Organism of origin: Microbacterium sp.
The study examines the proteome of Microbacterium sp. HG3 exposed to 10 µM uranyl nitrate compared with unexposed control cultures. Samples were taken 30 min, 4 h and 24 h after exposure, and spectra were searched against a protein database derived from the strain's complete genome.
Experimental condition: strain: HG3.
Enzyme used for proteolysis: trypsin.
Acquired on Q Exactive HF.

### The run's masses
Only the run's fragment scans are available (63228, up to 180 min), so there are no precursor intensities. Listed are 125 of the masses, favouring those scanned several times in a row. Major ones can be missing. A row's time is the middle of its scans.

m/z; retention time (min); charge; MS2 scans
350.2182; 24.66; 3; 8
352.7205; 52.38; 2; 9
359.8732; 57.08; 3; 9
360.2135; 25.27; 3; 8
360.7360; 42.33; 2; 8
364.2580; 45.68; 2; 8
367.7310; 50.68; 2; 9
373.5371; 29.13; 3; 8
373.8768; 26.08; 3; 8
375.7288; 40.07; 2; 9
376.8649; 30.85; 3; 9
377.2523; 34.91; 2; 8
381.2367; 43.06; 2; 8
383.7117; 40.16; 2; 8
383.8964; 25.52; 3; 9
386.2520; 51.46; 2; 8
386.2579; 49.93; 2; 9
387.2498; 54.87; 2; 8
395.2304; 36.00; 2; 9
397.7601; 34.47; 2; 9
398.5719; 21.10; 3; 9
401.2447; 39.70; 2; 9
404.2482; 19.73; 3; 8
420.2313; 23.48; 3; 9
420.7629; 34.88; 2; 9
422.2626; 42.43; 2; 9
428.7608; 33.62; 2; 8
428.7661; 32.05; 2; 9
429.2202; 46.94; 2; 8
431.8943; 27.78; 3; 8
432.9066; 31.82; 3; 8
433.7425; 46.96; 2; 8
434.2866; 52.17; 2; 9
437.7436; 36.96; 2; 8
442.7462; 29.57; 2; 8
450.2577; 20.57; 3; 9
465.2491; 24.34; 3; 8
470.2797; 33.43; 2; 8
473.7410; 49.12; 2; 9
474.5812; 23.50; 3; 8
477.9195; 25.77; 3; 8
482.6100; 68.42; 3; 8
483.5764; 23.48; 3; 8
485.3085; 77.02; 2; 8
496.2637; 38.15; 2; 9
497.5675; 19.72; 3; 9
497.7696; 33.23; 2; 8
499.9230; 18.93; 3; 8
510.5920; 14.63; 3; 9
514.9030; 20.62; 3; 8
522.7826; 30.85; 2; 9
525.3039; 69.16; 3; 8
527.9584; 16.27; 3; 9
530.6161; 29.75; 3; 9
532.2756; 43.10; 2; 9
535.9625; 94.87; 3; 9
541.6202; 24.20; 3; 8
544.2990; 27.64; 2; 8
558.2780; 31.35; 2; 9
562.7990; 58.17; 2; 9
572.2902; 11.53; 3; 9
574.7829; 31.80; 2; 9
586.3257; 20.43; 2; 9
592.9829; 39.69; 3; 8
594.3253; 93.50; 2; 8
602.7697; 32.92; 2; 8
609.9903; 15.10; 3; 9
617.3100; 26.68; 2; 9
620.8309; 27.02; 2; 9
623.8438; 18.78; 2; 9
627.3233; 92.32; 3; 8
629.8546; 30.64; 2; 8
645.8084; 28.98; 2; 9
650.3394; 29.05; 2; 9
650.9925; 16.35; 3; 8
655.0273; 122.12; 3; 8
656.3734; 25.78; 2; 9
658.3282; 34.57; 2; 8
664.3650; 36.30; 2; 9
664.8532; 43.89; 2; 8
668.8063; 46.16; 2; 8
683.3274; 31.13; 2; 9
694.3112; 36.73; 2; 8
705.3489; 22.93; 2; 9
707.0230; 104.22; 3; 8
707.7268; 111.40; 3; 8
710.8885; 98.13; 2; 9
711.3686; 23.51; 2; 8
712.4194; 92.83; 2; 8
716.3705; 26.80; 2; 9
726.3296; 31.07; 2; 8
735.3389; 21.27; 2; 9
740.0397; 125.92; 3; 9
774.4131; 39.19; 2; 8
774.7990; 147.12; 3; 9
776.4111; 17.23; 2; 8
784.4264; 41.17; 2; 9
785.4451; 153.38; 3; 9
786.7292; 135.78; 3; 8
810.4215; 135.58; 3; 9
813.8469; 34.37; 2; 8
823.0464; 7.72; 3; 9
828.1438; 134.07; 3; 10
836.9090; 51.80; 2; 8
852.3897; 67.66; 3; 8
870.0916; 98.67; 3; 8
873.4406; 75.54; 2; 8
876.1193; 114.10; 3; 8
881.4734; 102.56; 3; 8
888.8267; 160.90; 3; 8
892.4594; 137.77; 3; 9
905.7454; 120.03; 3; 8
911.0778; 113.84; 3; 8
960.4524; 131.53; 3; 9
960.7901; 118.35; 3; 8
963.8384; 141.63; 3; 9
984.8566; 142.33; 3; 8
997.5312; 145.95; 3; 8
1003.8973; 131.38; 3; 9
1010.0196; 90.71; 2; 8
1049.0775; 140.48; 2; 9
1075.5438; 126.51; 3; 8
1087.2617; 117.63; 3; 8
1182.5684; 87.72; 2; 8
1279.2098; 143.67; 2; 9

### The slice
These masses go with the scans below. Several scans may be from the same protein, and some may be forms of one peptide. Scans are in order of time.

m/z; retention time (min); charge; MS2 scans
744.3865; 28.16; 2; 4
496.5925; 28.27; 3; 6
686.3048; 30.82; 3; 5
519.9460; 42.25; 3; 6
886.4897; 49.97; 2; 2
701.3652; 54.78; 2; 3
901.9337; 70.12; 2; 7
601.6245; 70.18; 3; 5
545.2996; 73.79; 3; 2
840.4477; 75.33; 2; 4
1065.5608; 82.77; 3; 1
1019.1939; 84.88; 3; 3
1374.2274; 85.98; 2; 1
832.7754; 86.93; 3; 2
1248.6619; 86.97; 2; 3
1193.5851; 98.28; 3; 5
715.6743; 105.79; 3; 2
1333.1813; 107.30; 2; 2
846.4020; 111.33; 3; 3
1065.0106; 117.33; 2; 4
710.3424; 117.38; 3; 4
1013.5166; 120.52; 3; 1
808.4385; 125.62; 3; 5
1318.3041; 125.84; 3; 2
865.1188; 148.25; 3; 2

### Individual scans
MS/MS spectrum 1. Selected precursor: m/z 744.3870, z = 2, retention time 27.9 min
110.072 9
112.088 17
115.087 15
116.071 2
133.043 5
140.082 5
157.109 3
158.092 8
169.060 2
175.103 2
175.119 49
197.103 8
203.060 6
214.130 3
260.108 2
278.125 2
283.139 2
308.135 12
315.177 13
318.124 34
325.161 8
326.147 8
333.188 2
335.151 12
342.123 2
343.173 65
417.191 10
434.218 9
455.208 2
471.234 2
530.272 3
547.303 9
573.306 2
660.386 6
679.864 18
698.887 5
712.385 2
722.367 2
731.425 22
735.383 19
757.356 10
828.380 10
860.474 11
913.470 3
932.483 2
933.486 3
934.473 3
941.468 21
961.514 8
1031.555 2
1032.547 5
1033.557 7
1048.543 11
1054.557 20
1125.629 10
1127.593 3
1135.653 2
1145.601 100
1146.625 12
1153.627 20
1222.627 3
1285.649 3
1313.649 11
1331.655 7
Top candidate: EGRPSTEAILVC(+57.02)R
Est. probability: 0.99
Matched peaks: {"175.119": "y1 +R", "335.151": "y2 +C(+57.02)", "434.218": "y3 +V", "547.303": "y4 +L", "660.386": "y5 +I", "731.425": "y6 +A", "860.474": "y7 +E", "961.514": "y8 +T", "1048.543": "y9 +S", "1145.601": "y10 +P", "573.306": "y10^2", "679.864": "y12^2 +GR", "343.173": "b3 +EGR", "757.356": "b7", "828.380": "b8 +A", "941.468": "b9 +I", "471.234": "b9^2", "1054.557": "b10 +L", "1153.627": "b11 +V", "1313.649": "b12 +C(+57.02)", "157.109": "y1-H2O", "158.092": "y1-NH3", "318.124": "y2-NH3", "417.191": "y3-NH3", "530.272": "y4-NH3", "1127.593": "y10-H2O", "169.060": "b2-H2O", "325.161": "b3-H2O", "326.147": "b3-NH3", "315.177": "a3", "913.470": "a9", "1125.629": "a11", "735.383": "precursor-H2O^2", "214.130": "internal-GR", "260.108": "internal-VC(+57.02)", "112.088": "imm. R-NH3", "133.043": "imm. C(cam)"}
Probably co-isolated: M(+15.99)GHLVASNIVDASR (2+, m/z 743.38): y3 333.188, b3 342.123, b4 455.208, y9 932.483, y10 1031.555

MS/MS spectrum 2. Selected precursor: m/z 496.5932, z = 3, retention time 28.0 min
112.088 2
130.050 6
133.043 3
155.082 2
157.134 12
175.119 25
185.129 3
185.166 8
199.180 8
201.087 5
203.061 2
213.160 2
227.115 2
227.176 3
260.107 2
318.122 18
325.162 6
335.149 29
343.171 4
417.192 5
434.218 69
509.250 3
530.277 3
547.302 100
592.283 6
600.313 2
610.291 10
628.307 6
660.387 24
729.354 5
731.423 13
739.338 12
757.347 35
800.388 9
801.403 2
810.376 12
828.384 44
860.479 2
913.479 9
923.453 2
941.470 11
The same neutral mass as scan 1, at another charge and at about the same time. The peaks in common include that scan's b8, b9, y1, y2, y3, y4, y5 and y6.
Top candidate: EGRPSTEAILVC(+57.02)R
Est. probability: 0.99
Matched peaks: {"175.119": "y1 +R", "335.149": "y2 +C(+57.02)", "434.218": "y3 +V", "547.302": "y4 +L", "660.387": "y5 +I", "731.423": "y6 +A", "343.171": "b3 +EGR", "628.307": "b6 +PST", "757.347": "b7 +E", "828.384": "b8 +A", "941.470": "b9 +I", "318.122": "y2-NH3", "417.192": "y3-NH3", "530.277": "y4-NH3", "325.162": "b3-H2O", "509.250": "b5-H2O", "610.291": "b6-H2O", "739.338": "b7-H2O", "810.376": "b8-H2O", "923.453": "b9-H2O", "600.313": "a6", "729.354": "a7", "800.388": "a8", "913.479": "a9", "157.134": "internal-AI-CO", "185.129": "internal-AI", "185.166": "internal-LV-CO", "199.180": "internal-IL-CO", "201.087": "internal-EA", "213.160": "internal-LV", "227.176": "internal-IL", "260.107": "internal-VC(+57.02)", "112.088": "imm. R-NH3", "133.043": "imm. C(cam)"}

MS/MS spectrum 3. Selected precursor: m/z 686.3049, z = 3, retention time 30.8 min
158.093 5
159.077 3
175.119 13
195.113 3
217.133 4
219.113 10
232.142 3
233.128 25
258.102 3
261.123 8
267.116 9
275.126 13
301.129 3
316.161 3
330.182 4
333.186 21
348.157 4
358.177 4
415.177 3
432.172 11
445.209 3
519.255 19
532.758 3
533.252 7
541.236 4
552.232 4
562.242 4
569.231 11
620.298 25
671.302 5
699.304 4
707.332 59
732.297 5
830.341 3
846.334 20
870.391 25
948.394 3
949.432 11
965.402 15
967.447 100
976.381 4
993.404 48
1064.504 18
Top candidate: YMHHYNFPPYSTGETGR
Est. probability: 0.99
Matched peaks: {"175.119": "y1 +R", "232.142": "y2 +G", "333.186": "y3 +T", "519.255": "y5 +GE", "620.298": "y6 +T", "707.332": "y7 +S", "870.391": "y8 +Y", "967.447": "y9 +P", "1064.504": "y10 +P", "532.758": "y10^2", "432.172": "b3 +YMH", "569.231": "b4 +H", "732.297": "b5 +Y", "846.334": "b6 +N", "993.404": "b7 +F", "158.093": "y1-NH3", "316.161": "y3-NH3", "445.209": "y4-NH3", "949.432": "y9-H2O", "976.381": "b7-NH3", "267.116": "a2", "541.236": "a4", "159.077": "internal-TG", "195.113": "internal-PP", "233.128": "internal-PY-CO", "261.123": "internal-PY", "275.126": "internal-HH", "301.129": "internal-HY", "348.157": "internal-PYS", "358.177": "internal-PPY", "552.232": "internal-HHYN", "562.242": "internal-HYNF"}

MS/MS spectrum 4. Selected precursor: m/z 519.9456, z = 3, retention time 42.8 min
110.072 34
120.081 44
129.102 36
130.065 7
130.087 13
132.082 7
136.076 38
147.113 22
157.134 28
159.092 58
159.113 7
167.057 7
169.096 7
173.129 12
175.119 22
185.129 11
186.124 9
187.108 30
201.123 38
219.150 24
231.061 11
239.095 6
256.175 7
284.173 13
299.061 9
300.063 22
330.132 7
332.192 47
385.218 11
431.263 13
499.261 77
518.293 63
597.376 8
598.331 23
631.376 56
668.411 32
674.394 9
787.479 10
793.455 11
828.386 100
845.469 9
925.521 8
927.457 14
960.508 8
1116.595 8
Top candidate: RVENVDDVLSVGQK
Est. probability: 0.99
Matched peaks: {"147.113": "y1 +K", "332.192": "y3 +GQ", "431.263": "y4 +V", "518.293": "y5 +S", "631.376": "y6 +L", "845.469": "y8 +DV", "960.508": "y9 +D", "256.175": "b2 +RV", "385.218": "b3 +E", "499.261": "b4 +N", "598.331": "b5 +V", "828.386": "b7 +DD", "927.457": "b8 +V", "129.102": "y1-H2O", "130.087": "y1-NH3", "120.081": "b2-NH3^2", "159.113": "internal-SV-CO", "169.096": "internal-SV-H2O", "173.129": "internal-LS-CO", "187.108": "internal-SV", "201.123": "internal-LS", "231.061": "internal-DD", "330.132": "internal-VDD"}

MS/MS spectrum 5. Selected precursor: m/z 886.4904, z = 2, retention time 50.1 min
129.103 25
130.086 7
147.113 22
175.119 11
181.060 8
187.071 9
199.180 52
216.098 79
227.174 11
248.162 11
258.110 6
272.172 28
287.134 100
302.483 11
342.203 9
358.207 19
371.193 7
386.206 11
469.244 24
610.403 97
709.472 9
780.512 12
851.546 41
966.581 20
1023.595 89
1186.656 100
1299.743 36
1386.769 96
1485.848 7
Top candidate: SQAVSLYGDAAVPLKPR
Est. probability: 0.99
Matched peaks: {"175.119": "y1 +R", "272.172": "y2 +P", "610.403": "y5 +PLK", "709.472": "y6 +V", "780.512": "y7 +A", "851.546": "y8 +A", "966.581": "y9 +D", "1023.595": "y10 +G", "1186.656": "y11 +Y", "1299.743": "y12 +L", "1386.769": "y13 +S", "1485.848": "y14 +V", "216.098": "b2 +SQ", "287.134": "b3 +A", "386.206": "b4 +V", "358.207": "a4", "187.071": "internal-DA", "258.110": "internal-DAA"}

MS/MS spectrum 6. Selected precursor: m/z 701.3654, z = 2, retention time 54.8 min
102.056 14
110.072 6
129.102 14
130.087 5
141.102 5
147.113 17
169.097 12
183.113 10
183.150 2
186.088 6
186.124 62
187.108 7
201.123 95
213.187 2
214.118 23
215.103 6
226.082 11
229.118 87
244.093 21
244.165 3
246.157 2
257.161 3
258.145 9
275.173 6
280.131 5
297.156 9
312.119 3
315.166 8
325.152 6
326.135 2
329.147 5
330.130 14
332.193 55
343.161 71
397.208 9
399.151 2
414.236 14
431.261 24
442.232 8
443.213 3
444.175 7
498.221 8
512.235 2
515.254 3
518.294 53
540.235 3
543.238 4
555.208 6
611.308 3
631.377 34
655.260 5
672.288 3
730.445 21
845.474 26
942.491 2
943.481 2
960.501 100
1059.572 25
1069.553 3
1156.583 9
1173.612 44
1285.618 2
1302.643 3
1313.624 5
Compared with scan 4, this peptide measures about 156.10 Da lighter. Recurring here: scan 4's y1, y3, y4, y5, y6, y8 and y9. Shifted by that mass: that scan's b3 to 229.118 (b2 here), b4 to 343.161 (b3 here), b5 to 442.232 (b4 here), b7 to 672.288 (b6 here).
Top candidate: VENVDDVLSVGQK
Est. probability: 0.99
Matched peaks: {"147.113": "y1 +K", "275.173": "y2 +Q", "332.193": "y3 +G", "431.261": "y4 +V", "518.294": "y5 +S", "631.377": "y6 +L", "730.445": "y7 +V", "845.474": "y8 +D", "960.501": "y9 +D", "1059.572": "y10 +V", "1173.612": "y11 +N", "1302.643": "y12 +E", "229.118": "b2 +VE", "343.161": "b3 +N", "442.232": "b4 +V", "672.288": "b6 +DD", "129.102": "y1-H2O", "130.087": "y1-NH3", "257.161": "y2-H2O", "258.145": "y2-NH3", "414.236": "y4-NH3", "942.491": "y9-H2O", "943.481": "y9-NH3", "1156.583": "y11-NH3", "1285.618": "y12-NH3", "325.152": "b3-H2O", "326.135": "b3-NH3", "540.235": "b5-NH3", "655.260": "b6-NH3", "201.123": "a2", "315.166": "a3", "169.097": "internal-SV-H2O", "186.088": "internal-GQ", "186.124": "internal-NV-CO", "187.108": "internal-SV", "214.118": "internal-NV", "215.103": "internal-VD", "226.082": "internal-EN-H2O", "244.093": "internal-EN", "329.147": "internal-NVD", "330.130": "internal-VDD", "443.213": "internal-DDVL", "444.175": "internal-NVDD", "102.056": "imm. E"}

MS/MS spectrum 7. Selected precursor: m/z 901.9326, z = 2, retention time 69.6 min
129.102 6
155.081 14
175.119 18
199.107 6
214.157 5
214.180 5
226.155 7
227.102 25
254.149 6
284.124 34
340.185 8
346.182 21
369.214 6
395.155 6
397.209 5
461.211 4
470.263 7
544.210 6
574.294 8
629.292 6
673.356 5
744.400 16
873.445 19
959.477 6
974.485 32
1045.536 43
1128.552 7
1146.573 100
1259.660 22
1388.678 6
Top candidate: MEGPEITATEAVLDNGR
Est. probability: 0.99
Matched peaks: {"175.119": "y1 +R", "346.182": "y3 +NG", "461.211": "y4 +D", "574.294": "y5 +L", "673.356": "y6 +V", "744.400": "y7 +A", "873.445": "y8 +E", "974.485": "y9 +T", "1045.536": "y10 +A", "1146.573": "y11 +T", "1259.660": "y12 +I", "1388.678": "y13 +E", "544.210": "b5", "1128.552": "y11-H2O", "155.081": "internal-GP", "199.107": "internal-PE-CO", "227.102": "internal-PE", "284.124": "internal-EGP", "340.185": "internal-PEI", "397.209": "internal-GPEI"}

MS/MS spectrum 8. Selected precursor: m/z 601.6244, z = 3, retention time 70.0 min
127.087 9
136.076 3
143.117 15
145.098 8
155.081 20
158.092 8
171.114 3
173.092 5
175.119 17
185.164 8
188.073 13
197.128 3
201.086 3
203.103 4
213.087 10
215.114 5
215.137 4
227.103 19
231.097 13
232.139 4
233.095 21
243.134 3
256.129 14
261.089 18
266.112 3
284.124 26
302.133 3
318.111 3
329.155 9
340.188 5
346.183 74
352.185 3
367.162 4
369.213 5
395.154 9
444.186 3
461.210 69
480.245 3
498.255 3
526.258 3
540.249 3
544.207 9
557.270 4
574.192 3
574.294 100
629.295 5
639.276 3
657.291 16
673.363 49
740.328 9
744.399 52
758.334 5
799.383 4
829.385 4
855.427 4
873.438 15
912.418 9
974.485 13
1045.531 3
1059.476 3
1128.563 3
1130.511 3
The same neutral mass as scan 7, at another charge and at about the same time. Shared peaks include scan 7's y3, y4, y5, y6, y7, y8, y9 and y10.
Top candidate: MEGPEITATEAVLDNGR
Est. probability: 0.99
Matched peaks: {"175.119": "y1 +R", "232.139": "y2 +G", "346.183": "y3 +N", "461.210": "y4 +D", "574.294": "y5 +L", "673.363": "y6 +V", "744.399": "y7 +A", "873.438": "y8 +E", "974.485": "y9 +T", "1045.531": "y10 +A", "261.089": "b2 +ME", "318.111": "b3 +G", "544.207": "b5 +PE", "657.291": "b6 +I", "758.334": "b7 +T", "829.385": "b8 +A", "1059.476": "b10 +TE", "1130.511": "b11 +A", "158.092": "y1-NH3", "215.114": "y2-NH3", "329.155": "y3-NH3", "444.186": "y4-NH3", "557.270": "y5-NH3", "855.427": "y8-H2O", "1128.563": "y11-H2O", "639.276": "b6-H2O", "740.328": "b7-H2O", "912.418": "b9-H2O", "233.095": "a2", "629.295": "a6", "127.087": "internal-GP-CO", "143.117": "internal-AV-CO", "145.098": "internal-TA-CO", "155.081": "internal-GP", "171.114": "internal-AV", "173.092": "internal-TA", "197.128": "internal-IT-H2O", "201.086": "internal-EA", "203.103": "internal-TE-CO", "213.087": "internal-TE-H2O", "215.137": "internal-IT", "227.103": "internal-PE", "231.097": "internal-TE", "243.134": "internal-EI", "266.112": "internal-EGP-H2O", "284.124": "internal-EGP", "302.133": "internal-ATE", "340.188": "internal-PEI"}

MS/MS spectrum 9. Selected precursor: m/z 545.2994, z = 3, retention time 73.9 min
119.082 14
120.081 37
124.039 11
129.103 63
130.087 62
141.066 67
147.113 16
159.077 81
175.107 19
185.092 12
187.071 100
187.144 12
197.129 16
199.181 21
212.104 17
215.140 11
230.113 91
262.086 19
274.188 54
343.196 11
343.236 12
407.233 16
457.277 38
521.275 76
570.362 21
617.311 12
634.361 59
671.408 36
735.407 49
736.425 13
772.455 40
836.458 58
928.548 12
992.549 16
Top candidate: GETQILGVTTLNM(+15.99)LK
Est. probability: 0.99
Matched peaks: {"147.113": "y1 +K", "407.233": "y3 +M(+15.99)L", "521.275": "y4 +N", "634.361": "y5 +L", "735.407": "y6 +T", "836.458": "y7 +T", "992.549": "y9 +GV", "187.071": "b2 +GE", "129.103": "y1-H2O", "130.087": "y1-NH3", "343.236": "y3-CH4SO", "457.277": "y4-CH4SO", "570.362": "y5-CH4SO", "671.408": "y6-CH4SO", "772.455": "y7-CH4SO", "928.548": "y9-CH4SO", "159.077": "a2", "187.144": "internal-TL-CO", "197.129": "internal-TL-H2O", "212.104": "internal-TQ-H2O", "215.140": "internal-TL", "230.113": "internal-TQ", "262.086": "internal-NM(+15.99)", "343.196": "internal-TQI"}

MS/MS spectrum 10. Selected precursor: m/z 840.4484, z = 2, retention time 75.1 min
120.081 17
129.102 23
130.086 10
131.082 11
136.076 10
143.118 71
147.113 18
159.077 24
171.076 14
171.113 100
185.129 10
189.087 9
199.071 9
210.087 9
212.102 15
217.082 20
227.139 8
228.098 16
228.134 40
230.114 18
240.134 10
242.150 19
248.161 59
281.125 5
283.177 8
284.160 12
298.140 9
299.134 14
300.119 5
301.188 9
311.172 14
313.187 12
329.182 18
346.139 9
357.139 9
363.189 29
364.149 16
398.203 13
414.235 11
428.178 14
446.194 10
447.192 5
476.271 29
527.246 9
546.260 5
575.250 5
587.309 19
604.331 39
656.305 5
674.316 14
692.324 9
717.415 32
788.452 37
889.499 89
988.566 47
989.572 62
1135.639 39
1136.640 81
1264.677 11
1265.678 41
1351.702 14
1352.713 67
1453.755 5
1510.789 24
Top candidate: VAGTSEFVTAIQLDTK
Est. probability: 0.99
Matched peaks: {"147.113": "y1 +K", "248.161": "y2 +T", "363.189": "y3 +D", "476.271": "y4 +L", "604.331": "y5 +Q", "717.415": "y6 +I", "788.452": "y7 +A", "889.499": "y8 +T", "988.566": "y9 +V", "1135.639": "y10 +F", "1264.677": "y11 +E", "1351.702": "y12 +S", "171.113": "b2 +VA", "228.134": "b3 +G", "329.182": "b4 +T", "692.324": "b7 +SEF", "129.102": "y1-H2O", "130.086": "y1-NH3", "587.309": "y5-NH3", "311.172": "b4-H2O", "398.203": "b5-H2O", "527.246": "b6-H2O", "674.316": "b7-H2O", "143.118": "a2", "301.188": "a4", "131.082": "internal-GT-CO", "159.077": "internal-GT", "171.076": "internal-TS-H2O", "185.129": "internal-AI", "189.087": "internal-TS", "199.071": "internal-SE-H2O", "212.102": "internal-AGT-H2O", "217.082": "internal-SE", "230.114": "internal-AGT", "242.150": "internal-IQ", "313.187": "internal-AIQ", "346.139": "internal-SEF-H2O", "364.149": "internal-SEF", "414.235": "internal-TAIQ", "120.081": "imm. F"}

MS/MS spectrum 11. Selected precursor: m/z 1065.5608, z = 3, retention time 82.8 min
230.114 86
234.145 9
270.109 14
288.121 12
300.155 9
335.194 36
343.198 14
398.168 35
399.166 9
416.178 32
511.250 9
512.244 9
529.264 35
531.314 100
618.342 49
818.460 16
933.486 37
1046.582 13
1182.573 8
Top candidate: GETQILGVTTLNMLKM(+15.99)EQQIDSLSPITSK selected as M+3
Est. probability: 0.30
Next best: GETQILGVTTLNM(+15.99)LKMEQQIDSLSPITSK selected as M+3 (prob. 0.25)
Localization is not certain.
Matched peaks, taking the likeliest candidate: {"234.145": "y2 +SK", "335.194": "y3 +T", "288.121": "b3 +GET", "416.178": "b4 +Q", "529.264": "b5 +I", "270.109": "b3-H2O", "398.168": "b4-H2O", "511.250": "b5-H2O", "512.244": "b5-NH3", "343.198": "internal-TQI"}

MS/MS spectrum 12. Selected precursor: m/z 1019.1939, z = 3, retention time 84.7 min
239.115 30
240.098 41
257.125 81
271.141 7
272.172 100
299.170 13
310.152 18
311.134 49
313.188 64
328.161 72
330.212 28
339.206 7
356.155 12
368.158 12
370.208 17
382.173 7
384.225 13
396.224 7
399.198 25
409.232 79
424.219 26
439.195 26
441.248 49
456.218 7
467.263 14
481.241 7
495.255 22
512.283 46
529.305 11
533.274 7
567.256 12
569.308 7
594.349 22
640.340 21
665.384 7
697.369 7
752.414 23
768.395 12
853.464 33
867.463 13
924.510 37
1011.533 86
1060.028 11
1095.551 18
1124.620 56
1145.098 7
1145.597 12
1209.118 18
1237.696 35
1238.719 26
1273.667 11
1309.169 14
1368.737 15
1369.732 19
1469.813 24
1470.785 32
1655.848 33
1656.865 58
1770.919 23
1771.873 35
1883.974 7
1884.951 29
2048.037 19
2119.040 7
Top candidate: LAQQAQGAVAAYLDGETMLLSATSAGKHPR
Est. probability: 0.99
Matched peaks: {"272.172": "y2 +PR", "409.232": "y3 +H", "594.349": "y5 +GK", "665.384": "y6 +A", "752.414": "y7 +S", "853.464": "y8 +T", "924.510": "y9 +A", "1011.533": "y10 +S", "1124.620": "y11 +L", "1237.696": "y12 +L", "1368.737": "y13 +M", "1469.813": "y14 +T", "1655.848": "y16 +GE", "1883.974": "y18 +LD", "313.188": "b3 +LAQ", "441.248": "b4 +Q", "512.283": "b5 +A", "640.340": "b6 +Q", "697.369": "b7 +G", "768.395": "b8 +A", "867.463": "b9 +V", "424.219": "b4-NH3", "495.255": "b5-NH3", "257.125": "internal-QQ", "299.170": "internal-GAVA", "328.161": "internal-AQQ", "399.198": "internal-AQQA", "456.218": "internal-QQAQ", "1369.732": "y13+i", "1656.865": "y16+i"}

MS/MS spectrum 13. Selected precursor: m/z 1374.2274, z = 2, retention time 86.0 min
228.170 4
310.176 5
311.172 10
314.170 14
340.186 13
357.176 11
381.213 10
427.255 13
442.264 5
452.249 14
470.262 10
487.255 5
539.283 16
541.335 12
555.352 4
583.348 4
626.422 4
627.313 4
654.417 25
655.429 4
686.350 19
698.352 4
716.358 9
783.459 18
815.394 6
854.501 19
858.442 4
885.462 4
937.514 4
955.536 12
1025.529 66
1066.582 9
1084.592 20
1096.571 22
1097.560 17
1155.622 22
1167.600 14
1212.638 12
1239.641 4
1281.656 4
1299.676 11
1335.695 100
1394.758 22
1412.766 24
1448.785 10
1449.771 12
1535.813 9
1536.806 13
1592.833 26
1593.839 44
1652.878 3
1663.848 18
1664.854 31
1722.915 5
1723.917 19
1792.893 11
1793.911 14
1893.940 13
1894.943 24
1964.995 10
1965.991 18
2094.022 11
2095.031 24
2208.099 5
Top candidate: VKAELIEATEAGSLPAAAPLEFSAAYK
Est. probability: 0.99
Matched peaks: {"310.176": "y2 +YK", "381.213": "y3 +A", "452.249": "y4 +A", "539.283": "y5 +S", "686.350": "y6 +F", "815.394": "y7 +E", "1025.529": "y9 +PL", "1096.571": "y10 +A", "1167.600": "y11 +A", "1335.695": "y13 +PA", "1448.785": "y14 +L", "1535.813": "y15 +S", "1592.833": "y16 +G", "1663.848": "y17 +A", "1792.893": "y18 +E", "1893.940": "y19 +T", "1964.995": "y20 +A", "2094.022": "y21 +E", "228.170": "b2 +VK", "541.335": "b5 +AEL", "654.417": "b6 +I", "783.459": "b7 +E", "854.501": "b8 +A", "955.536": "b9 +T", "1084.592": "b10 +E", "1155.622": "b11 +A", "1212.638": "b12 +G", "1299.676": "b13 +S", "1412.766": "b14 +L", "1722.915": "b18", "1066.582": "b10-H2O", "1281.656": "b13-H2O", "1394.758": "b14-H2O", "626.422": "a6", "311.172": "internal-PAAA", "314.170": "internal-AEL", "340.186": "internal-PLE", "427.255": "internal-AELI", "442.264": "internal-KAEL", "487.255": "internal-PLEF", "1536.806": "y15+i", "1593.839": "y16+i", "1664.854": "y17+i", "1793.911": "y18+i", "1894.943": "y19+i", "1965.991": "y20+i", "2095.031": "y21+i"}

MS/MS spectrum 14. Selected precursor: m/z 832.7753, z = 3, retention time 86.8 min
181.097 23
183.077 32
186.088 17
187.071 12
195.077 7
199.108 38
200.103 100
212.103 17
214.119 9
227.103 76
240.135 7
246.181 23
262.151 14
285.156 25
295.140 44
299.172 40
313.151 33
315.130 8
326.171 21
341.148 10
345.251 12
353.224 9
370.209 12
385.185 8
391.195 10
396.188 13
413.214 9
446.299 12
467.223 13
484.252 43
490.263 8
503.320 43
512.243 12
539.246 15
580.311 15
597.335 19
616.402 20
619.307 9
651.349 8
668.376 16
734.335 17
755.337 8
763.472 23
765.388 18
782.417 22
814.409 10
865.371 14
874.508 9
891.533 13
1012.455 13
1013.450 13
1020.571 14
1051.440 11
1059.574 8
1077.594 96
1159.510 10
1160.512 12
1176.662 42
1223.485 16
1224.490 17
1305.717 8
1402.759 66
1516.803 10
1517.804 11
Top candidate: AQVNAIANPTNPEVGEQFLGTVVK
Est. probability: 0.99
Matched peaks: {"246.181": "y2 +VK", "345.251": "y3 +V", "446.299": "y4 +T", "503.320": "y5 +G", "616.402": "y6 +L", "763.472": "y7 +F", "891.533": "y8 +Q", "1020.571": "y9 +E", "1077.594": "y10 +G", "1176.662": "y11 +V", "1305.717": "y12 +E", "1402.759": "y13 +P", "1516.803": "y14 +N", "200.103": "b2 +AQ", "299.172": "b3 +V", "413.214": "b4 +N", "484.252": "b5 +A", "597.335": "b6 +I", "668.376": "b7 +A", "782.417": "b8 +N", "874.508": "y8-NH3", "183.077": "b2-NH3", "396.188": "b4-NH3", "467.223": "b5-NH3", "580.311": "b6-NH3", "651.349": "b7-NH3", "765.388": "b8-NH3", "181.097": "internal-PT-H2O", "186.088": "internal-NA", "187.071": "internal-GE", "199.108": "internal-PT", "212.103": "internal-NP", "214.119": "internal-VN", "227.103": "internal-PE", "285.156": "internal-VNA", "295.140": "internal-NPT-H2O", "313.151": "internal-NPT", "315.130": "internal-GEQ", "326.171": "internal-PEV", "341.148": "internal-NPE", "370.209": "internal-NAIA", "539.246": "internal-PTNPE", "1517.804": "y14+i"}

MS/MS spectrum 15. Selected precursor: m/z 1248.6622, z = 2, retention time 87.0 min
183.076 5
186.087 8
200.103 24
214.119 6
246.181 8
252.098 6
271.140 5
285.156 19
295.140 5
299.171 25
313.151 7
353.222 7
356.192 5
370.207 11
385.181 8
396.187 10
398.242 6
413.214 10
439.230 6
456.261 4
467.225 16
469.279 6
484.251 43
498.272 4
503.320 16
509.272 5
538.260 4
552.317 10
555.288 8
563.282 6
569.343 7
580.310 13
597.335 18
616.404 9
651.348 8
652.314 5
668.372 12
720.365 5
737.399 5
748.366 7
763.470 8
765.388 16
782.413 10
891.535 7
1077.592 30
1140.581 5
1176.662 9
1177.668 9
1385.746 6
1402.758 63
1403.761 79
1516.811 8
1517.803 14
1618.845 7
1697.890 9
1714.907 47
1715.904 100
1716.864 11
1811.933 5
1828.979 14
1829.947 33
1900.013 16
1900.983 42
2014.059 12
Same neutral mass as scan 14, at another charge and at about the same time. The peaks in common include that scan's y5, y6, y7, y8, y10, y11, y13 and y14.
Top candidate: AQVNAIANPTNPEVGEQFLGTVVK
Est. probability: 0.99
Matched peaks: {"246.181": "y2 +VK", "503.320": "y5 +GTV", "616.404": "y6 +L", "763.470": "y7 +F", "891.535": "y8 +Q", "1077.592": "y10 +GE", "1176.662": "y11 +V", "1402.758": "y13 +PE", "1516.811": "y14 +N", "1714.907": "y16 +PT", "200.103": "b2 +AQ", "299.171": "b3 +V", "413.214": "b4 +N", "484.251": "b5 +A", "597.335": "b6 +I", "668.372": "b7 +A", "782.413": "b8 +N", "1811.933": "y17-NH3", "183.076": "b2-NH3", "396.187": "b4-NH3", "467.225": "b5-NH3", "580.310": "b6-NH3", "651.348": "b7-NH3", "765.388": "b8-NH3", "569.343": "a6", "186.087": "internal-NA", "214.119": "internal-VN", "285.156": "internal-VNA", "295.140": "internal-NPT-H2O", "313.151": "internal-NPT", "370.207": "internal-NAIA", "398.242": "internal-VNAI", "1177.668": "y11+i", "1403.761": "y13+i", "1517.803": "y14+i"}

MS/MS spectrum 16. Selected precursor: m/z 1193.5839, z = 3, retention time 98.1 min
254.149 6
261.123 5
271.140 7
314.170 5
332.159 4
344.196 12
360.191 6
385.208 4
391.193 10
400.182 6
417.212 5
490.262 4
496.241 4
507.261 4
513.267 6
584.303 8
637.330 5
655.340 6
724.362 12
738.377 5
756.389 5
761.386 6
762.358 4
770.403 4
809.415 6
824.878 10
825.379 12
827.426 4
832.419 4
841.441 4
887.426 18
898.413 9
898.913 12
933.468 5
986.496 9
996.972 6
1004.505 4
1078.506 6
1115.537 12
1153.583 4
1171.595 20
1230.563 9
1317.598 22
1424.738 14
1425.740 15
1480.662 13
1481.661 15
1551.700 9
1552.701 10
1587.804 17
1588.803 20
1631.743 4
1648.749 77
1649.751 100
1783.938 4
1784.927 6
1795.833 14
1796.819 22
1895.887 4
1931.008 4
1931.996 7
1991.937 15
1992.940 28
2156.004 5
Top candidate: AQAELAATASKEPGVYPVFPAYSDEVYSFVSER
Est. probability: 0.99
Matched peaks: {"391.193": "y3 +SER", "490.262": "y4 +V", "637.330": "y5 +F", "724.362": "y6 +S", "887.426": "y7 +Y", "986.496": "y8 +V", "1115.537": "y9 +E", "1230.563": "y10 +D", "1317.598": "y11 +S", "1480.662": "y12 +Y", "1551.700": "y13 +A", "1648.749": "y14 +P", "824.878": "y14^2", "1795.833": "y15 +F", "898.413": "y15^2", "1991.937": "y17 +PV", "271.140": "b3 +AQA", "400.182": "b4 +E", "513.267": "b5 +L", "584.303": "b6 +A", "655.340": "b7 +A", "756.389": "b8 +T", "827.426": "b9 +A", "1171.595": "b12 +SKE", "1424.738": "b15 +PGV", "1587.804": "b16 +Y", "1783.938": "b18 +PV", "1931.008": "b19 +F", "496.241": "b5-NH3", "738.377": "b8-H2O", "809.415": "b9-H2O", "1153.583": "b12-H2O", "254.149": "internal-PGV", "261.123": "internal-YP", "314.170": "internal-AEL", "332.159": "internal-PAY", "344.196": "internal-PVF", "360.191": "internal-VYP", "385.208": "internal-AELA", "417.212": "internal-PGVY", "507.261": "internal-YPVF", "825.379": "y14^2+i", "898.913": "y15^2+i", "1425.740": "b15+i", "1481.661": "y12+i", "1552.701": "y13+i", "1588.803": "b16+i", "1649.751": "y14+i", "1784.927": "b18+i", "1931.996": "b19+i", "1992.940": "y17+i"}

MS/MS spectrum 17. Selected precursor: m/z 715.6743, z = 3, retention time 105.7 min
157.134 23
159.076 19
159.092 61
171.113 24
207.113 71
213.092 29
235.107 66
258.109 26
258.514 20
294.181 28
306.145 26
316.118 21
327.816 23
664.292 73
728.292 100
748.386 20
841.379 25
Top candidate: YAALTDILGAEDALGDM(+15.99)DFK
Est. probability: 0.90
Matched peaks: {"294.181": "y2 +FK", "728.292": "y6", "841.379": "y7 +L", "235.107": "b2 +YA", "306.145": "b3 +A", "748.386": "b7", "664.292": "y6-CH4SO", "207.113": "a2", "171.113": "internal-LG", "258.109": "internal-GAE"}

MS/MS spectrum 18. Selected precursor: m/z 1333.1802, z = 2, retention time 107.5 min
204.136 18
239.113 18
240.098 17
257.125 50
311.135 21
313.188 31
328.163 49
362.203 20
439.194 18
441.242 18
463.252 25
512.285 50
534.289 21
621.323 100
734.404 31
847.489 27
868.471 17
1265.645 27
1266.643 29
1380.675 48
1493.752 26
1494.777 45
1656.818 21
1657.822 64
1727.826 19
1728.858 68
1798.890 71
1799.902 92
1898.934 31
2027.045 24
Against scan 12, the neutral mass is about 390.21 Da lighter. Recurring here: scan 12's b3, b4 and b5. Moved by the same mass: that scan's y5 to 204.136 (y2 here), y7 to 362.203 (y4 here), y8 to 463.252 (y5 here), y9 to 534.289 (y6 here), y10 to 621.323 (y7 here).
Top candidate: LAQQAQGAVAAYLDGETMLLSATSAGK
Est. probability: 0.99
Matched peaks: {"204.136": "y2 +GK", "362.203": "y4 +SA", "463.252": "y5 +T", "534.289": "y6 +A", "621.323": "y7 +S", "734.404": "y8 +L", "847.489": "y9 +L", "1265.645": "y13", "1380.675": "y14 +D", "1493.752": "y15 +L", "1656.818": "y16 +Y", "1798.890": "y18 +AA", "313.188": "b3 +LAQ", "441.242": "b4 +Q", "512.285": "b5 +A", "2027.045": "b20-H2O", "257.125": "internal-QQ", "328.163": "internal-AQQ", "1266.643": "y13+i", "1799.902": "y18+i"}

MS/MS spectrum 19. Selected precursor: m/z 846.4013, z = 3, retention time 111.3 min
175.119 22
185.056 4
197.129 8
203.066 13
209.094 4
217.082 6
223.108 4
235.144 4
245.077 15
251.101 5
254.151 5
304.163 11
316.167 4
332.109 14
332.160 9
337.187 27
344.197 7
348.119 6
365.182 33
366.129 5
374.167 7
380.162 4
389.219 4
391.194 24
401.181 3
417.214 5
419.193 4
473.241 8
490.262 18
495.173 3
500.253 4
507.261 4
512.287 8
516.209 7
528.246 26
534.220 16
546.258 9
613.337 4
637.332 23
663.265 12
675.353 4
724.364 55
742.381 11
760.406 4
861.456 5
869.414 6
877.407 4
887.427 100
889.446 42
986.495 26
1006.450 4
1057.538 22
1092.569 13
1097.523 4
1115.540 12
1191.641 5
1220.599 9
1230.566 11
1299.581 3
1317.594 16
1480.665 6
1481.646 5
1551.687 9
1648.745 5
Relative to scan 16, this peptide measures about 1041.55 Da lighter. Shared peaks include that scan's y5, y6, y7, y9, y10, y11, y12 and y14. Shifted by that mass: scan 16's b16 to 546.258 (b5 here), b18 to 742.381 (b7 here), b19 to 889.446 (b8 here).
Top candidate: EPGVYPVFPAYSDEVYSFVSER
Est. probability: 0.99
Matched peaks: {"175.119": "y1 +R", "304.163": "y2 +E", "391.194": "y3 +S", "490.262": "y4 +V", "637.332": "y5 +F", "724.364": "y6 +S", "887.427": "y7 +Y", "1115.540": "y9 +EV", "1230.566": "y10 +D", "1317.594": "y11 +S", "1480.665": "y12 +Y", "1648.745": "y14 +PA", "546.258": "b5", "742.381": "b7 +PV", "889.446": "b8 +F", "986.495": "b9 +P", "1057.538": "b10 +A", "1220.599": "b11 +Y", "374.167": "y3-NH3", "473.241": "y4-NH3", "869.414": "y7-H2O", "1097.523": "y9-H2O", "1299.581": "y11-H2O", "209.094": "b2-H2O", "365.182": "b4-H2O", "528.246": "b5-H2O", "861.456": "a8", "185.056": "internal-SD-H2O", "197.129": "internal-PV", "203.066": "internal-SD", "217.082": "internal-SE", "223.108": "internal-YS-CO", "245.077": "internal-DE", "251.101": "internal-YS", "254.151": "internal-PGV", "316.167": "internal-FPA", "332.109": "internal-SDE", "332.160": "internal-PAY", "344.197": "internal-PVF", "348.119": "internal-YSD-H2O", "366.129": "internal-YSD", "417.214": "internal-PGVY", "419.193": "internal-PAYS", "495.173": "internal-YSDE", "507.261": "internal-YPVF", "512.287": "internal-PVFPA", "534.220": "internal-PAYSD", "613.337": "internal-PGVYPV", "663.265": "internal-PAYSDE", "675.353": "internal-PVFPAY"}

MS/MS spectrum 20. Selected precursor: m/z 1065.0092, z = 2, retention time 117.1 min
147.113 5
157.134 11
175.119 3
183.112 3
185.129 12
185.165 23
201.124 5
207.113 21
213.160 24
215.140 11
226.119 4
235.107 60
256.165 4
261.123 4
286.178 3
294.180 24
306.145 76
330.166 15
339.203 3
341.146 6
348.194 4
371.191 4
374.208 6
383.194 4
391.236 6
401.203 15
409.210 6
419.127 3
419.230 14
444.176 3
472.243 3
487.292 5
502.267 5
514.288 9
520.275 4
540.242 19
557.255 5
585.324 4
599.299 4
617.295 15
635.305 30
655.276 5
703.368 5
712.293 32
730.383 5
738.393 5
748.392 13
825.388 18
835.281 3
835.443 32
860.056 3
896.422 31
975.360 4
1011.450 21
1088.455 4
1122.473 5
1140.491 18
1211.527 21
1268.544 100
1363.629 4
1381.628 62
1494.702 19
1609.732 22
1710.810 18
Relative to scan 17, the neutral mass is about 16.00 Da lighter. Shared peaks include that scan's b2, b3, b7 and y2. Moved by the same mass: that scan's y6 to 712.293, y7 to 825.388.
Top candidate: YAALTDILGAEDALGDMDFK
Est. probability: 0.99
Matched peaks: {"147.113": "y1 +K", "294.180": "y2 +F", "409.210": "y3 +D", "540.242": "y4 +M", "655.276": "y5 +D", "712.293": "y6 +G", "825.388": "y7 +L", "896.422": "y8 +A", "1011.450": "y9 +D", "1140.491": "y10 +E", "1211.527": "y11 +A", "1268.544": "y12 +G", "1381.628": "y13 +L", "1494.702": "y14 +I", "1609.732": "y15 +D", "1710.810": "y16 +T", "235.107": "b2 +YA", "306.145": "b3 +A", "419.230": "b4 +L", "520.275": "b5 +T", "635.305": "b6 +D", "748.392": "b7 +I", "1122.473": "y10-H2O", "1363.629": "y13-H2O", "502.267": "b5-H2O", "617.295": "b6-H2O", "730.383": "b7-H2O", "207.113": "a2", "391.236": "a4", "157.134": "internal-AL-CO", "185.129": "internal-AL", "215.140": "internal-LT", "256.165": "internal-AAL", "286.178": "internal-ALT", "330.166": "internal-LTD", "371.191": "internal-LGAE", "401.203": "internal-ALTD"}

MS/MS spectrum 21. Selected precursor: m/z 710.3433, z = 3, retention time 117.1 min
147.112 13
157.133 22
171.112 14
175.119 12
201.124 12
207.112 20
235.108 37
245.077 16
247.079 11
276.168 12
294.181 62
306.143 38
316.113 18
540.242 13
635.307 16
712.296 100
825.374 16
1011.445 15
The same neutral mass as scan 20, at another charge and at about the same time. Shared peaks include scan 20's b3, b6, y1, y2, y4, y6, y7 and y9.
Top candidate: YAALTDILGAEDALGDMDFK
Est. probability: 0.90
Matched peaks: {"147.112": "y1 +K", "294.181": "y2 +F", "540.242": "y4 +MD", "712.296": "y6 +GD", "825.374": "y7 +L", "1011.445": "y9 +DA", "235.108": "b2 +YA", "306.143": "b3 +A", "635.307": "b6 +LTD", "276.168": "y2-H2O", "207.112": "a2", "171.112": "internal-LG", "245.077": "internal-ED", "316.113": "internal-AED"}

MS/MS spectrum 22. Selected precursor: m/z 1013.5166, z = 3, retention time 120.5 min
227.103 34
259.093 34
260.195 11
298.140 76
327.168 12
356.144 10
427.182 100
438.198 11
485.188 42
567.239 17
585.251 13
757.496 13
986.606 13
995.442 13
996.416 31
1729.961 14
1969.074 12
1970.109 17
Top candidate: GTPAEEPEEEPAAATESELLVEIRDLLK selected as M+2
Est. probability: 0.60
Matched peaks: {"260.195": "y2 +LK", "757.496": "y6", "327.168": "b4", "585.251": "b6 +EE", "438.198": "b5-H2O", "567.239": "b6-H2O"}

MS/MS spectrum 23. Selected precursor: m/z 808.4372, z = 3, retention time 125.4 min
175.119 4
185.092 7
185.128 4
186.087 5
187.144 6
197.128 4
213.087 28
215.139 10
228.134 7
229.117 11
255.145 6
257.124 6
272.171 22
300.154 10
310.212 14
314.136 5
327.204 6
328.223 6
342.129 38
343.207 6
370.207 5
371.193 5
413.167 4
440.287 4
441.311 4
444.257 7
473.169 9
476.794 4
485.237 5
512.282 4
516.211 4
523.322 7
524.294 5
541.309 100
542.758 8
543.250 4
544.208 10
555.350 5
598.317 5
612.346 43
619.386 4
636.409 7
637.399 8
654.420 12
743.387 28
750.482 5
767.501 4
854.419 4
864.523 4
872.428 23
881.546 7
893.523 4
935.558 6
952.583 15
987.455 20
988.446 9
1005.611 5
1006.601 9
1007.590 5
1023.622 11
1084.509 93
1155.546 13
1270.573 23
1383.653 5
Top candidate: LTILNVLNSAIDAPDEMAPTAPR selected as M+1
Est. probability: 0.75
Next best: LTILNVLNASIDAPDEMAPTAPR selected as M+1 (prob. 0.15)
These differ by one swap of neighbours.
Matched peaks, taking the likeliest candidate: {"175.119": "y1 +R", "272.171": "y2 +P", "343.207": "y3 +A", "444.257": "y4 +T", "541.309": "y5 +P", "612.346": "y6 +A", "743.387": "y7 +M", "872.428": "y8 +E", "987.455": "y9 +D", "1084.509": "y10 +P", "542.758": "y10^2", "1155.546": "y11 +A", "1270.573": "y12 +D", "1383.653": "y13 +I", "215.139": "b2 +LT", "328.223": "b3 +I", "441.311": "b4 +L", "555.350": "b5 +N", "654.420": "b6 +V", "767.501": "b7 +L", "881.546": "b8 +N", "255.145": "y2-NH3", "854.419": "y8-H2O", "197.128": "b2-H2O", "310.212": "b3-H2O", "636.409": "b6-H2O", "750.482": "b7-NH3", "864.523": "b8-NH3", "187.144": "a2", "185.092": "internal-PD-CO", "185.128": "internal-AI", "213.087": "internal-PD", "228.134": "internal-LN", "229.117": "internal-ID", "300.154": "internal-AID", "327.204": "internal-LNV", "342.129": "internal-PDE", "371.193": "internal-AIDA", "413.167": "internal-APDE", "440.287": "internal-ILNV", "473.169": "internal-PDEM", "544.208": "internal-PDEMA"}

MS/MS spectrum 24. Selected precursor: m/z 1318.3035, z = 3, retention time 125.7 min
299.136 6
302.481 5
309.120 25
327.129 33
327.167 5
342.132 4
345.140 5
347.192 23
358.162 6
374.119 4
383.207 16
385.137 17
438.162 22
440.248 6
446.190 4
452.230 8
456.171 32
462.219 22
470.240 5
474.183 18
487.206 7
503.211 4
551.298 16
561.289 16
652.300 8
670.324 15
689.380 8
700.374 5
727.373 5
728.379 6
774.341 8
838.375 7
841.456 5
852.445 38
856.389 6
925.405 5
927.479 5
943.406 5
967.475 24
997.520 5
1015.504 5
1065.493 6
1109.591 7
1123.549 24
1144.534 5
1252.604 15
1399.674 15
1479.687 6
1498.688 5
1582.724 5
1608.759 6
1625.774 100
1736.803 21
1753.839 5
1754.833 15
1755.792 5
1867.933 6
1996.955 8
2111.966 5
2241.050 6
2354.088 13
Top candidate: EGASEPVWSVTGLSSILEDEIQPEFEGVDYKVDAEK
Est. probability: 0.90
Matched peaks: {"347.192": "y3 +AEK", "462.219": "y4 +D", "561.289": "y5 +V", "689.380": "y6 +K", "852.445": "y7 +Y", "967.475": "y8 +D", "1123.549": "y10 +GV", "1252.604": "y11 +E", "1399.674": "y12 +F", "1625.774": "y14 +PE", "1753.839": "y15 +Q", "345.140": "b4", "474.183": "b5 +E", "856.389": "b8 +PVW", "943.406": "b9 +S", "1608.759": "y14-NH3", "1736.803": "y15-NH3", "327.129": "b4-H2O", "456.171": "b5-H2O", "652.300": "b7-H2O", "838.375": "b8-H2O", "925.405": "b9-H2O", "446.190": "a5", "358.162": "internal-LED", "374.119": "internal-EDE", "383.207": "internal-PVW", "470.240": "internal-PVWS", "487.206": "internal-LEDE", "503.211": "internal-PEFE"}

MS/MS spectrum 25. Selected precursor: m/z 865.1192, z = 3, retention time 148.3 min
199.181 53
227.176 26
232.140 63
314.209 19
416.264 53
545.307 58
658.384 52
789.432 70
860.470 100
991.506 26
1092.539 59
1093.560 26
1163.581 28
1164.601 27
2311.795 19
Top candidate: LISLGDYVLNGGEVATMAMIEAIGR
Est. probability: 0.90
Matched peaks: {"232.140": "y2 +GR", "416.264": "y4 +AI", "545.307": "y5 +E", "658.384": "y6 +I", "789.432": "y7 +M", "860.470": "y8 +A", "991.506": "y9 +M", "1092.539": "y10 +T", "1163.581": "y11 +A", "227.176": "b2 +LI", "314.209": "b3 +S", "199.181": "a2"}

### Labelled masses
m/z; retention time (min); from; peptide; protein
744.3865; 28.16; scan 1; EGRPSTEAILVC(+57.02)R; pnp
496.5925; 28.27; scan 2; EGRPSTEAILVC(+57.02)R; pnp
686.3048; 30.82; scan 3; YMHHYNFPPYSTGETGR; pnp
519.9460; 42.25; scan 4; RVENVDDVLSVGQK; pnp
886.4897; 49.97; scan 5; SQAVSLYGDAAVPLKPR; -
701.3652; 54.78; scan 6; VENVDDVLSVGQK; pnp
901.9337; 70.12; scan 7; MEGPEITATEAVLDNGR; pnp
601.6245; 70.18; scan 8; MEGPEITATEAVLDNGR; pnp
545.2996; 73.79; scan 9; GETQILGVTTLNM(+15.99)LK; pnp
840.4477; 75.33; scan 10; VAGTSEFVTAIQLDTK; pnp
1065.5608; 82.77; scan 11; GETQILGVTTLNMLKM(+15.99)EQQIDSLSPITSK selected as M+3 (only a guess); a variant or close relative of pnp, if the peptide is right
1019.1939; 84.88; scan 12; LAQQAQGAVAAYLDGETMLLSATSAGKHPR; pnp
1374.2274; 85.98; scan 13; VKAELIEATEAGSLPAAAPLEFSAAYK; pnp
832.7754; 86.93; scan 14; AQVNAIANPTNPEVGEQFLGTVVK; a variant or close relative of pnp
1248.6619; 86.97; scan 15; AQVNAIANPTNPEVGEQFLGTVVK; a variant or close relative of pnp
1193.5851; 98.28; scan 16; AQAELAATASKEPGVYPVFPAYSDEVYSFVSER; pnp
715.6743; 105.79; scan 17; YAALTDILGAEDALGDM(+15.99)DFK; pnp
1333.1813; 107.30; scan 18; LAQQAQGAVAAYLDGETMLLSATSAGK; pnp
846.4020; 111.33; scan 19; EPGVYPVFPAYSDEVYSFVSER; pnp
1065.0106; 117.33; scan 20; YAALTDILGAEDALGDMDFK; pnp
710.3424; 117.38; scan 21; YAALTDILGAEDALGDMDFK; pnp
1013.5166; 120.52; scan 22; GTPAEEPEEEPAAATESELLVEIRDLLK selected as M+2 (uncertain); -
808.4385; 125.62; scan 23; LTILNVLNSAIDAPDEMAPTAPR selected as M+1 (uncertain); a variant or close relative of pnp, if the peptide is right
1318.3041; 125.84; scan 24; EGASEPVWSVTGLSSILEDEIQPEFEGVDYKVDAEK; -
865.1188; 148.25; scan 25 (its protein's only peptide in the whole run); LISLGDYVLNGGEVATMAMIEAIGR; trmD (rests on one peptide)

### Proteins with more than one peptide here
- Scans 1, 2, 3, 4, 6, 7, 8, 9, 10, 12, 13, 14, 15, 16, 17, 18, 19, 20 and 21: 14 peptides of Polyribonucleotide nucleotidyltransferase (pnp, A0A4Y4B6L8, Microbacterium maritypicum) or of its close relatives. Scans 11 and 23 may belong here too.